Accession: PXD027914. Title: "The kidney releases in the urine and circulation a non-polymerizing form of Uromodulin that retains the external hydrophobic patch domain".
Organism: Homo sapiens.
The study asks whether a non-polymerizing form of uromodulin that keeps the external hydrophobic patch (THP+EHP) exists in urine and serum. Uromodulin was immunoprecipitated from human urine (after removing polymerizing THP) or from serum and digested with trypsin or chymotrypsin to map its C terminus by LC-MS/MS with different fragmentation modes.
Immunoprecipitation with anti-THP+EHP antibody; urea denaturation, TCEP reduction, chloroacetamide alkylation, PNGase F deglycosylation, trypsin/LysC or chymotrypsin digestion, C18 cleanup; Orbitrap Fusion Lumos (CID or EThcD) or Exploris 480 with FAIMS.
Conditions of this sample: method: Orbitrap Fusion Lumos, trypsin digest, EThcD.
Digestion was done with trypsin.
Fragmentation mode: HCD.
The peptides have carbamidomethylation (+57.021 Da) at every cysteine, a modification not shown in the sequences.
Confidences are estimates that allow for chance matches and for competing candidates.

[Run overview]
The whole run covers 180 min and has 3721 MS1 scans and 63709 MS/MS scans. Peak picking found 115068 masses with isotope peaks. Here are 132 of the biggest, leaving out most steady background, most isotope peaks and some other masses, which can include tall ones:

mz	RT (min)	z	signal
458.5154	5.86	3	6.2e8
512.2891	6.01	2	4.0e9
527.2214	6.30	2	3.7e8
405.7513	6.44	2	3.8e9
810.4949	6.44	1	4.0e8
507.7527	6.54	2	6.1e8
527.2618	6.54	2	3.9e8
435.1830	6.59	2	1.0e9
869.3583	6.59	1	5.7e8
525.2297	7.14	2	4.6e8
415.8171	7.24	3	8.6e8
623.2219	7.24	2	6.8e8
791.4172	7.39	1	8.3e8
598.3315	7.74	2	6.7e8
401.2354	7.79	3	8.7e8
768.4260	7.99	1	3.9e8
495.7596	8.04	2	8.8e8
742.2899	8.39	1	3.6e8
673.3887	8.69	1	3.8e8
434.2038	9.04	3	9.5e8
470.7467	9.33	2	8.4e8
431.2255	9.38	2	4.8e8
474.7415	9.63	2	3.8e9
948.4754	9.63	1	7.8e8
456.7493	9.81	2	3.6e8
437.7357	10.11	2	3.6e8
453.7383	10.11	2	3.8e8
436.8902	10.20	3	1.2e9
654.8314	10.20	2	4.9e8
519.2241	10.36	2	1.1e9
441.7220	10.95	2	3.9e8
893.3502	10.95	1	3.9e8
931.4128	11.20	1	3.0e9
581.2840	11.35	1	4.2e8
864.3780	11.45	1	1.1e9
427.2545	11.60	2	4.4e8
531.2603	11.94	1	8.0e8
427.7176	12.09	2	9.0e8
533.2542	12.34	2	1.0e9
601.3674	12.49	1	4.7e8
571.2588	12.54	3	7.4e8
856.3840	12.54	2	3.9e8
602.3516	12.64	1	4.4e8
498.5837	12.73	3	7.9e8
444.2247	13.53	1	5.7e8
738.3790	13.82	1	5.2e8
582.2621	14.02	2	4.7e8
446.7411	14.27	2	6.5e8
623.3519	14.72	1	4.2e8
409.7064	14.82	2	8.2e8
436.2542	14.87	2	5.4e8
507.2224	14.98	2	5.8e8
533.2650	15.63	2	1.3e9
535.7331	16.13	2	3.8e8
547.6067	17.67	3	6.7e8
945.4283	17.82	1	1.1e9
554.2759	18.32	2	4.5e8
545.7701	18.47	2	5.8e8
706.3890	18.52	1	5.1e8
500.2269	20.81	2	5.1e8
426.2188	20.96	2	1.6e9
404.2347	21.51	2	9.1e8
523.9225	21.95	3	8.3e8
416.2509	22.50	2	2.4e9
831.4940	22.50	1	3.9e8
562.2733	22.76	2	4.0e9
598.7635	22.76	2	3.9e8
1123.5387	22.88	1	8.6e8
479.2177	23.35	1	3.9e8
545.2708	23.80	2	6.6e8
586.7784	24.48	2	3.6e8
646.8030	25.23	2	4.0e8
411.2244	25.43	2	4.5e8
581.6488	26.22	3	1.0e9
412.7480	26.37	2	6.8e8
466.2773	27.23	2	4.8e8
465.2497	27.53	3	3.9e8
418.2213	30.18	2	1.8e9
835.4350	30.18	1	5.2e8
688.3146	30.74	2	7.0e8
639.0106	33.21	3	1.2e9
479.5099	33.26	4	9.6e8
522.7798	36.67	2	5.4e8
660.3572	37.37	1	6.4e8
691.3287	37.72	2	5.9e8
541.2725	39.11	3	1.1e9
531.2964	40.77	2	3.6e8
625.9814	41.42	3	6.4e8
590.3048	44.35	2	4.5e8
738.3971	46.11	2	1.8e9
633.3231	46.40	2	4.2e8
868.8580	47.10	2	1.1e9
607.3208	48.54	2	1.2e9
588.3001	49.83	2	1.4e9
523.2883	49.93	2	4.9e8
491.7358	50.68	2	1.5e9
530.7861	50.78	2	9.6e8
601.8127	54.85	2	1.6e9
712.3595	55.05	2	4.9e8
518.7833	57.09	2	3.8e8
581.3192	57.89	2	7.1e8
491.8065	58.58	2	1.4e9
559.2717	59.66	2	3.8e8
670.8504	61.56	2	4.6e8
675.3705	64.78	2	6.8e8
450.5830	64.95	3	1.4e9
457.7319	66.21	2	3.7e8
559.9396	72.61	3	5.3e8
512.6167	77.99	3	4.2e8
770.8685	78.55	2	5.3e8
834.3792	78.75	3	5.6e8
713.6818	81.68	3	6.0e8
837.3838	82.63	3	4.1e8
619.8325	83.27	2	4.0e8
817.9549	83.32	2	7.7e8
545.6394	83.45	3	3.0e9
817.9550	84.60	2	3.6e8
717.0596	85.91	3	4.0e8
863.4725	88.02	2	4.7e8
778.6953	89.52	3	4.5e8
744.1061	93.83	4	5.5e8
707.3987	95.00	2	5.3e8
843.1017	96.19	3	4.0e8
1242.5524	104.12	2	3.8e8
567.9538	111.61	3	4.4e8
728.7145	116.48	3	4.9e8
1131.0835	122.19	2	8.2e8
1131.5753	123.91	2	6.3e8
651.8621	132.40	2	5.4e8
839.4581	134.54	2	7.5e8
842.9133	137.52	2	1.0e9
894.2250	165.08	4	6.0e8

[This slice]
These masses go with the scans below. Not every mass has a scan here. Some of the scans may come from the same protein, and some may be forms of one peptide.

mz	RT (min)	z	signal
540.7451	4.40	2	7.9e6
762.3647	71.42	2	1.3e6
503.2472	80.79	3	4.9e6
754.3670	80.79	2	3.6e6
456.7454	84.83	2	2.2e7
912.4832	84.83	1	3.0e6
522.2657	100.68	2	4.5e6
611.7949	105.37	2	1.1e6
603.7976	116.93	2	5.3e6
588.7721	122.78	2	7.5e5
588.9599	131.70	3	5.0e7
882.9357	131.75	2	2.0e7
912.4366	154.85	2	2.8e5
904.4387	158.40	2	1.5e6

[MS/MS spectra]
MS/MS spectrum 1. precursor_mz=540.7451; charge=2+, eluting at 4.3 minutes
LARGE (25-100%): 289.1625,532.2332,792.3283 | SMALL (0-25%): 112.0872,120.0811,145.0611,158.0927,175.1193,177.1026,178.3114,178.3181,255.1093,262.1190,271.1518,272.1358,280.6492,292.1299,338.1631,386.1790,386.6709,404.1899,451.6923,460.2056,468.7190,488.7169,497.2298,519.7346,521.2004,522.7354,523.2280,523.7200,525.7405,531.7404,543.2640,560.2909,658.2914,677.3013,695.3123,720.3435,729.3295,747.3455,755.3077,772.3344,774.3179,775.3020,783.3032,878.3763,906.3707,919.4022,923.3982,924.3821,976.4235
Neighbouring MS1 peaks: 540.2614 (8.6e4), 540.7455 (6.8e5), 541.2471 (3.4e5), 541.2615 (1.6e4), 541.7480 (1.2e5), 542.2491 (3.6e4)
Peak annotations: 175.1193: y1+, 289.1625: y2+, 404.1899: y3+, 560.2909: y4+, 280.6492: y4++, 338.1631: y5++, 468.7190: y7++, 497.2298: y8++, 145.0611: b2+, 292.1299: b3+, 521.2004: b5+, 677.3013: b6+, 792.3283: b7+, 906.3707: b8+, 158.0927: y1-NH3+, 271.1518: y2-H2O+, 272.1358: y2-NH3+, 386.1790: y3-H2O+, 543.2640: y4-NH3+, 658.2914: y5-NH3+, 772.3344: y6-NH3+, 386.6709: y6-NH3++, 919.4022: y7-NH3+, 460.2056: y7-NH3++, 976.4235: y8-NH3+, 488.7169: y8-NH3++, 774.3179: b7-H2O+, 775.3020: b7-NH3+, 878.3763: a8+, 531.7404: p-H2O++, 532.2332: p-NH3++, 262.1190: internal FN, 112.0872: imm(R-NH3), 120.0811: imm(F)
Assignment: SGFNDRDNR
Reliability: firm

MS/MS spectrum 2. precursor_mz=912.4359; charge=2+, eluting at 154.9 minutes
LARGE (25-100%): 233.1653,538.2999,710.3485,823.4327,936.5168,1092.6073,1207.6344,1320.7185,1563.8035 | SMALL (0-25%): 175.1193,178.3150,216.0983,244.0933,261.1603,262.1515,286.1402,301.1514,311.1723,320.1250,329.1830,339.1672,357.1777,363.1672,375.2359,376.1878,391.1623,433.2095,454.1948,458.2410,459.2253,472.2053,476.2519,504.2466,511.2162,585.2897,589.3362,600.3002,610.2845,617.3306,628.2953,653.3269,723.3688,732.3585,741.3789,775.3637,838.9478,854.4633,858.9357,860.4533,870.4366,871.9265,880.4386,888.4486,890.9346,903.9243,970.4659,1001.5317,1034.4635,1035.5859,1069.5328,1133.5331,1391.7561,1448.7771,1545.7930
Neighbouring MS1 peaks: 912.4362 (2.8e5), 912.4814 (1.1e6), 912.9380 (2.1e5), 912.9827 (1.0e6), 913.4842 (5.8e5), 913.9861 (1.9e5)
Peak annotations: 175.1193: y1+, 262.1515: y2+, 1034.4635: y8+, 1133.5331: y9+, 301.1514: b3+, 970.4659: y8-CH4SO+, 1069.5328: y9-CH4SO+, 880.4386: p-CH4SO++, 903.9243: p-NH3++
Assignment: (carb)-SLGFDKVFM(ox)YLSDSR
Reliability: speculative

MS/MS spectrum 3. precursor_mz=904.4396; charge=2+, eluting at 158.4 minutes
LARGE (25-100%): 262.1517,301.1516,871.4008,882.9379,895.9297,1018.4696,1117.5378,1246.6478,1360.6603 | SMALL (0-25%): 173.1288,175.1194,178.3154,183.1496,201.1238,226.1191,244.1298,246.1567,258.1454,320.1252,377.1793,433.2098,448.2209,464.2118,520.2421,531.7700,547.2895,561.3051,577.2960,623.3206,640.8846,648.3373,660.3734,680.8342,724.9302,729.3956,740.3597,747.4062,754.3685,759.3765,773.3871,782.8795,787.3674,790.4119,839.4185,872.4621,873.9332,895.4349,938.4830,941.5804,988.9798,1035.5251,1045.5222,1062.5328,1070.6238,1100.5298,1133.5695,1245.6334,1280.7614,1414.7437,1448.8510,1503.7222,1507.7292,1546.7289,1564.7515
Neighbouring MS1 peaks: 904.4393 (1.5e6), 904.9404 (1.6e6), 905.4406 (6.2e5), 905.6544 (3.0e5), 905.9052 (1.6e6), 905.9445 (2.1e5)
Peak annotations: 175.1194: y1+, 262.1517: y2+, 377.1793: y3+, 464.2118: y4+, 577.2960: y5+, 740.3597: y6+, 871.4008: y7+, 1018.4696: y8+, 1117.5378: y9+, 1245.6334: y10+, 623.3206: y10++, 1360.6603: y11+, 680.8342: y11++, 1507.7292: y12+, 754.3685: y12++, 1564.7515: y13+, 782.8795: y13++, 839.4185: y14++, 244.1298: b2+, 301.1516: b3+, 448.2209: b4+, 790.4119: b7+, 1546.7289: b13+, 226.1191: b2-H2O+, 773.3871: b7-NH3+, 895.4349: p-H2O++, 895.9297: p-NH3++, 173.1288: internal LS-CO, 201.1238: internal LS, 320.1252: internal GFD, 433.2098: internal LGFD
Assignment: (carb)-SLGFDKVFMYLSDSR
Reliability: good

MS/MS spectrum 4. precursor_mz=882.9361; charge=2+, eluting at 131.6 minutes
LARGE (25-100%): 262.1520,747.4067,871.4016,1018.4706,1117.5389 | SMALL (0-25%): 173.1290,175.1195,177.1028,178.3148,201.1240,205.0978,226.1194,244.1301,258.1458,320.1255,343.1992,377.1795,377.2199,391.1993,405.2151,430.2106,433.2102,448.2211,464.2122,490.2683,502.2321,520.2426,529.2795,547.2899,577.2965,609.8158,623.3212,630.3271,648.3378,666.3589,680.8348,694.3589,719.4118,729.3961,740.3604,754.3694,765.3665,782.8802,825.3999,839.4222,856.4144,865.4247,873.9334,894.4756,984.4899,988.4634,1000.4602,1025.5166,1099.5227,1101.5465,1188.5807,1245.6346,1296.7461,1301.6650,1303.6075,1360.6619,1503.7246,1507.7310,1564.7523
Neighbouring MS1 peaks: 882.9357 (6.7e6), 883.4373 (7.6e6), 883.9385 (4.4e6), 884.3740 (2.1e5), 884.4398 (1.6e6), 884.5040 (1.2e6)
Against scan 3, this peptide measures about 43.01 Da lighter. Shared peaks include that scan's y10++, y11+, y11++, y12+, y12++, y13+, y13++ and y14++. Moved by the same mass: that scan's b2+ to 201.1240, b3+ to 258.1458, b4+ to 405.2151, b7+ to 747.4067, b13+ to 1503.7246.
Peak annotations: 175.1195: y1+, 262.1520: y2+, 377.1795: y3+, 464.2122: y4+, 577.2965: y5+, 740.3604: y6+, 871.4016: y7+, 1018.4706: y8+, 1117.5389: y9+, 1245.6346: y10+, 623.3212: y10++, 1360.6619: y11+, 680.8348: y11++, 1507.7310: y12+, 754.3694: y12++, 1564.7523: y13+, 782.8802: y13++, 839.4222: y14++, 201.1240: b2+, 258.1458: b3+, 405.2151: b4+, 520.2426: b5+, 648.3378: b6+, 747.4067: b7+, 894.4756: b8+, 1025.5166: b9+, 1188.5807: b10+, 1301.6650: b11+, 1503.7246: b13+, 1000.4602: y8-H2O+, 1099.5227: y9-H2O+, 502.2321: b5-H2O+, 630.3271: b6-H2O+, 729.3961: b7-H2O+, 173.1290: a2+, 377.2199: a4+, 719.4118: a7+, 873.9334: p-H2O++, 177.1028: internal GF-CO, 205.0978: internal GF, 244.1301: internal DK, 320.1255: internal GFD, 343.1992: internal DKV, 391.1993: internal FDK, 433.2102: internal LGFD, 448.2211: internal GFDK, 490.2683: internal FDKV
Assignment: SLGFDKVFMYLSDSR
Reliability: firm

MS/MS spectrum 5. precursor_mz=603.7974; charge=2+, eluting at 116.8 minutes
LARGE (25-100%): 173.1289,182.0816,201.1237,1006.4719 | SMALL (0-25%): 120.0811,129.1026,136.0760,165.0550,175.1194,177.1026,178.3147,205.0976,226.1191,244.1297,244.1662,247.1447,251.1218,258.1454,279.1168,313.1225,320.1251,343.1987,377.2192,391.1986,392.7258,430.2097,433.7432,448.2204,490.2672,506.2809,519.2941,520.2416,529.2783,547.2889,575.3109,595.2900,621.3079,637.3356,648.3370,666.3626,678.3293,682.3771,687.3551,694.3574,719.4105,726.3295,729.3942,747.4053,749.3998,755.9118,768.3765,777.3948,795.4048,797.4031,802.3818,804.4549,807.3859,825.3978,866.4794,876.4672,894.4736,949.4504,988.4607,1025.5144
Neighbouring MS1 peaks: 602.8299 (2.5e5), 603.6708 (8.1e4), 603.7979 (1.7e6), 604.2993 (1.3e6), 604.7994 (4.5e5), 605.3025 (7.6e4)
Against scan 4, this peptide measures about 558.28 Da lighter. Recurring here: that scan's b2+, b3+, b5+, b6+, b7+, b8+ and b9+. Shifted by that mass: that scan's y6+ to 182.0816 (y1+ here), y7+ to 313.1225 (y2+ here), y10+ to 687.3551 (y5+ here), y11+ to 802.3818 (y6+ here), y12+ to 949.4504 (y7+ here).
Peak annotations: 182.0816: y1+, 313.1225: y2+, 687.3551: y5+, 802.3818: y6+, 949.4504: y7+, 1006.4719: y8+, 201.1237: b2+, 258.1454: b3+, 520.2416: b5+, 648.3370: b6+, 747.4053: b7+, 894.4736: b8+, 1025.5144: b9+, 988.4607: y8-H2O+, 729.3942: b7-H2O+, 876.4672: b8-H2O+, 173.1289: a2+, 719.4105: a7+, 866.4794: a8+, 595.2900: p-NH3++, 177.1026: internal GF-CO, 205.0976: internal GF, 244.1297: internal DK, 247.1447: internal VF, 251.1218: internal FM-CO, 279.1168: internal FM, 320.1251: internal GFD, 343.1987: internal DKV, 391.1986: internal FDK, 448.2204: internal GFDK, 490.2672: internal FDKV, 506.2809: internal KVFM, 120.0811: imm(F), 136.0760: imm(Y)
Assignment: SLGFDKVFMY
Reliability: firm

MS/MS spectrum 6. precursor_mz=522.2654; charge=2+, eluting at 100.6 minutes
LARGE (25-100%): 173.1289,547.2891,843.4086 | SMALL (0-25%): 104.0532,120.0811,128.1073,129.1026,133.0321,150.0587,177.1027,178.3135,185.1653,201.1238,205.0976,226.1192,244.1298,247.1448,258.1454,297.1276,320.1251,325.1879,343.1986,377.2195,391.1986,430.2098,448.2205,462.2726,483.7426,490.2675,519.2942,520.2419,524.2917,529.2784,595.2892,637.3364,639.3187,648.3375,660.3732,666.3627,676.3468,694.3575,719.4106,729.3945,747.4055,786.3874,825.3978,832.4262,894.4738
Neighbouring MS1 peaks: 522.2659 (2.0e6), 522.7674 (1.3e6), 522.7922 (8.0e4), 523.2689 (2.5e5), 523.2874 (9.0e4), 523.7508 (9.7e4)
Relative to scan 5, this peptide measures about 163.06 Da lighter. Shared peaks include that scan's b2+, b3+, b5+, b6+, b7+ and b8+. Shifted by that mass: that scan's y2+ to 150.0587 (y1+ here), y5+ to 524.2917 (y4+ here), y6+ to 639.3187 (y5+ here), y7+ to 786.3874 (y6+ here), y8+ to 843.4086 (y7+ here).
Peak annotations: 150.0587: y1+, 297.1276: y2+, 524.2917: y4+, 639.3187: y5+, 786.3874: y6+, 843.4086: y7+, 201.1238: b2+, 258.1454: b3+, 520.2419: b5+, 648.3375: b6+, 747.4055: b7+, 894.4738: b8+, 825.3978: y7-H2O+, 729.3945: b7-H2O+, 173.1289: a2+, 719.4106: a7+, 177.1027: internal GF-CO, 205.0976: internal GF, 244.1298: internal DK, 247.1448: internal VF, 320.1251: internal GFD, 343.1986: internal DKV, 391.1986: internal FDK, 448.2205: internal GFDK, 490.2675: internal FDKV, 104.0532: imm(M), 120.0811: imm(F)
Assignment: SLGFDKVFM
Reliability: firm

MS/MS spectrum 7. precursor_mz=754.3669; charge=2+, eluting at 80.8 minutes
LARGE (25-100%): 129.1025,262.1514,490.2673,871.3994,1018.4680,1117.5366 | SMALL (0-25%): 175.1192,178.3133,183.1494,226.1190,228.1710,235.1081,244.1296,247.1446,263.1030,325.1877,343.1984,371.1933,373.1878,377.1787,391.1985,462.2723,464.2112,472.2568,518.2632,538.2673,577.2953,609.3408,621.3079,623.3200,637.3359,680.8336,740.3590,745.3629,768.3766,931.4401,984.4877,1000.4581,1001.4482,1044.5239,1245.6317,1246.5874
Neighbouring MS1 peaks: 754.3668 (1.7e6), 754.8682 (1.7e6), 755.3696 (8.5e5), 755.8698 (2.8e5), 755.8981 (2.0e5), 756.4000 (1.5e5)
Against scan 4, this peptide measures about 257.14 Da lighter. Shared peaks include scan 4's y5+, y6+, y7+, y8+, y9+, y10+, y10++ and y11++. Moved by the same mass: that scan's b5+ to 263.1030 (b2+ here), b6+ to 391.1985 (b3+ here), b7+ to 490.2673 (b4+ here), b8+ to 637.3359 (b5+ here), b9+ to 768.3766 (b6+ here).
Peak annotations: 175.1192: y1+, 262.1514: y2+, 377.1787: y3+, 464.2112: y4+, 577.2953: y5+, 740.3590: y6+, 871.3994: y7+, 1018.4680: y8+, 1117.5366: y9+, 1245.6317: y10+, 623.3200: y10++, 680.8336: y11++, 263.1030: b2+, 391.1985: b3+, 490.2673: b4+, 637.3359: b5+, 768.3766: b6+, 931.4401: b7+, 1044.5239: b8+, 1246.5874: b10+, 1000.4581: y8-H2O+, 1001.4482: y8-NH3+, 373.1878: b3-H2O+, 472.2568: b4-H2O+, 235.1081: a2+, 462.2723: a4+, 609.3408: a5+, 745.3629: p-H2O++, 228.1710: internal KV, 244.1296: internal DK, 247.1446: internal VF, 343.1984: internal DKV
Assignment: FDKVFMYLSDSR
Reliability: firm

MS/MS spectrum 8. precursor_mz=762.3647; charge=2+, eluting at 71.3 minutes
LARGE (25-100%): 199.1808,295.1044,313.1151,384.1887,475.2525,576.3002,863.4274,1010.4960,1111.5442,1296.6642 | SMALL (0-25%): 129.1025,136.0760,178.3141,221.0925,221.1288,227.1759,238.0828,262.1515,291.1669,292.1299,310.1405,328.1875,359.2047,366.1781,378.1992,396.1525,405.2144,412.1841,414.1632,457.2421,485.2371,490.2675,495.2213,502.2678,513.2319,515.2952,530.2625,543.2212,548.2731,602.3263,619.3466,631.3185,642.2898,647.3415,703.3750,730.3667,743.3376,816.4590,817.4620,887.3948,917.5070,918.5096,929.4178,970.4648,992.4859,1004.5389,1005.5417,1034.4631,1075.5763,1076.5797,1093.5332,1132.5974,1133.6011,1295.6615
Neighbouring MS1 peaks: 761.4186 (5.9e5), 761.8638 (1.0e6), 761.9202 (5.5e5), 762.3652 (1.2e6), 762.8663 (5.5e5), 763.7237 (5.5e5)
Relative to scan 7, this peptide measures about 16.00 Da heavier. Shared peaks include that scan's b4+ and y2+. Shifted by that mass, divided by the ion's charge: scan 7's y7+ to 887.3948, y8+ to 1034.4631, y10++ to 631.3185.
Peak annotations: 262.1515: y2+, 887.3948: y7+, 1034.4631: y8+, 631.3185: y10++, 490.2675: b4+, 970.4648: y8-CH4SO+, 929.4178: b7-H2O+, 730.3667: p-CH4SO++, 136.0760: imm(Y)
Assignment: FDKVFM(ox)YLSDSR
Reliability: tentative

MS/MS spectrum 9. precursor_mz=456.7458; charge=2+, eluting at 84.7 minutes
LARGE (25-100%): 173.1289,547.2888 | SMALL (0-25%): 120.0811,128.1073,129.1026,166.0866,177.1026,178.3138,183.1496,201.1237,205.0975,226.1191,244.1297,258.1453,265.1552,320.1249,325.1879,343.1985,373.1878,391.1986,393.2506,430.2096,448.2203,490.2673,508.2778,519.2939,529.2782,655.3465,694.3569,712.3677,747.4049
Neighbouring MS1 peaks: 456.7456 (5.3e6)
Relative to scan 6, the neutral mass is about 131.04 Da lighter. Recurring here: that scan's b2+, b3+ and b7+. Shifted by that mass: that scan's y2+ to 166.0866 (y1+ here), y4+ to 393.2506 (y3+ here), y5+ to 508.2778 (y4+ here), y6+ to 655.3465 (y5+ here), y7+ to 712.3677 (y6+ here).
Peak annotations: 166.0866: y1+, 265.1552: y2+, 393.2506: y3+, 508.2778: y4+, 655.3465: y5+, 712.3677: y6+, 201.1237: b2+, 258.1453: b3+, 747.4049: b7+, 490.2673: y4-H2O+, 694.3569: y6-H2O+, 173.1289: a2+, 177.1026: internal GF-CO, 205.0975: internal GF, 244.1297: internal DK, 320.1249: internal GFD, 343.1985: internal DKV, 391.1986: internal FDK, 448.2203: internal GFDK, 120.0811: imm(F)
Assignment: SLGFDKVF
Reliability: firm

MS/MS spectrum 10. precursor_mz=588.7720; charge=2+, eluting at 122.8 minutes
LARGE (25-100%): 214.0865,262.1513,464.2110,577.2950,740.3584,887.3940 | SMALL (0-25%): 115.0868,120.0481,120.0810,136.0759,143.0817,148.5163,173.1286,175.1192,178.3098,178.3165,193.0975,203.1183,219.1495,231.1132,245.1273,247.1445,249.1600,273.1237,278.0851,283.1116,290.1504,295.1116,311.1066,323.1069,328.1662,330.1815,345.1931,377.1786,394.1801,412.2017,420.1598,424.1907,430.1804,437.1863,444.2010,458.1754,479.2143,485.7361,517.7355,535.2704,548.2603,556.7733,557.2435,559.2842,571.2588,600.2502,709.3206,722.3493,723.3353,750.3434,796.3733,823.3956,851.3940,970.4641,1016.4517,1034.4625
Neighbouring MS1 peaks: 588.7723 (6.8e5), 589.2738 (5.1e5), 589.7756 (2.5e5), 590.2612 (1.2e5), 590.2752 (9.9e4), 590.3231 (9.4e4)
Relative to scan 3, the neutral mass is about 631.34 Da lighter. Recurring here: scan 3's y1+, y2+, y3+, y4+, y5+ and y6+.
Peak annotations: 175.1192: y1+, 262.1513: y2+, 377.1786: y3+, 464.2110: y4+, 577.2950: y5+, 740.3584: y6+, 887.3940: y7+, 444.2010: y7++, 1034.4625: y8+, 517.7355: y8++, 143.0817: b1+, 290.1504: b2+, 437.1863: b3+, 600.2502: b4+, 245.1273: y2-NH3+, 559.2842: y5-H2O+, 722.3493: y6-H2O+, 723.3353: y6-NH3+, 823.3956: y7-CH4SO+, 412.2017: y7-CH4SO++, 970.4641: y8-CH4SO+, 1016.4517: y8-H2O+, 485.7361: y8-CH4SO++, 851.3940: b7-CH4SO+, 115.0868: a1+, 556.7733: p-CH4SO++, 283.1116: internal M(ox)Y-CO, 295.1116: internal FM(ox), 311.1066: internal M(ox)Y, 424.1907: internal M(ox)YL, 458.1754: internal FM(ox)Y, 479.2143: internal YLSD, 571.2588: internal FM(ox)YL, 120.0810: imm(F), 136.0759: imm(Y)
Assignment: (carb)-VFM(ox)YLSDSR
Reliability: fair

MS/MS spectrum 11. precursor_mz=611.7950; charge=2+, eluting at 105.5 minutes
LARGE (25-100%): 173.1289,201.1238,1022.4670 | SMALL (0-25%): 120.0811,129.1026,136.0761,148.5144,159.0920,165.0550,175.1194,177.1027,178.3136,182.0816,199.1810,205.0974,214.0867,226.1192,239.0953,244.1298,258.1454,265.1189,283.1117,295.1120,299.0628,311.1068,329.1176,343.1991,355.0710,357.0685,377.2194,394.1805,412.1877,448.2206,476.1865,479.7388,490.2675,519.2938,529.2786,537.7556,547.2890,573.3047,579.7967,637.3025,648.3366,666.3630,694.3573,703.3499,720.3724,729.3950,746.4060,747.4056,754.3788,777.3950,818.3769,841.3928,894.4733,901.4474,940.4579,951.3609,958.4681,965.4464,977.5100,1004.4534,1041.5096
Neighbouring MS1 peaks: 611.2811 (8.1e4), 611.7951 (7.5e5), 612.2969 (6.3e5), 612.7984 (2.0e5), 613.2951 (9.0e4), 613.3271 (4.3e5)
Compared with scan 5, the neutral mass is about 16.00 Da heavier. Shared peaks include scan 5's b2+, b3+, b6+, b7+, b8+ and y1+. Shifted by that mass: that scan's b9+ to 1041.5096, y2+ to 329.1176, y5+ to 703.3499, y6+ to 818.3769, y7+ to 965.4464.
Peak annotations: 182.0816: y1+, 329.1176: y2+, 476.1865: y3+, 703.3499: y5+, 818.3769: y6+, 965.4464: y7+, 1022.4670: y8+, 201.1238: b2+, 258.1454: b3+, 648.3366: b6+, 747.4056: b7+, 894.4733: b8+, 1041.5096: b9+, 265.1189: y2-CH4SO+, 311.1068: y2-H2O+, 412.1877: y3-CH4SO+, 754.3788: y6-CH4SO+, 901.4474: y7-CH4SO+, 958.4681: y8-CH4SO+, 1004.4534: y8-H2O+, 729.3950: b7-H2O+, 977.5100: b9-CH4SO+, 173.1289: a2+, 579.7967: p-CH4SO++, 177.1027: internal GF-CO, 205.0974: internal GF, 244.1298: internal DK, 295.1120: internal FM(ox), 343.1991: internal DKV, 394.1805: internal VFM(ox), 448.2206: internal GFDK, 490.2675: internal FDKV, 120.0811: imm(F), 136.0761: imm(Y)
Assignment: SLGFDKVFM(ox)Y
Reliability: firm

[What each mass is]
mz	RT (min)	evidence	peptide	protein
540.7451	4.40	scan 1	SGFNDRDNR	UMOD
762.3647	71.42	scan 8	FDKVFM(ox)YLSDSR (uncertain)	UMOD, if the peptide is right
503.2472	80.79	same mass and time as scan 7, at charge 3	FDKVFMYLSDSR	UMOD
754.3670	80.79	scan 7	FDKVFMYLSDSR	UMOD
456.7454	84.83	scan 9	SLGFDKVF	UMOD
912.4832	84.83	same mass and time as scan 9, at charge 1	SLGFDKVF	UMOD
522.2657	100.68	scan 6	SLGFDKVFM	UMOD
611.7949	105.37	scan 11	SLGFDKVFM(ox)Y	UMOD
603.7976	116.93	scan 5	SLGFDKVFMY	UMOD
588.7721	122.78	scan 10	(carb)-VFM(ox)YLSDSR (uncertain)	UMOD, if the peptide is right
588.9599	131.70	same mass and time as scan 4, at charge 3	SLGFDKVFMYLSDSR	UMOD
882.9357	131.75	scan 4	SLGFDKVFMYLSDSR	UMOD
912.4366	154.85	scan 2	(carb)-SLGFDKVFM(ox)YLSDSR (only a guess)	UMOD, if the peptide is right
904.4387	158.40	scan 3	(carb)-SLGFDKVFMYLSDSR	UMOD

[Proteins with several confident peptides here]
- Scans 1, 3, 4, 5, 6, 7, 9 and 11: 6 peptides of Uromodulin (UMOD, P07911). These scans cover residues 351-365 and 367-375 of its 640 residues. Scans 2, 8 and 10 may belong here too.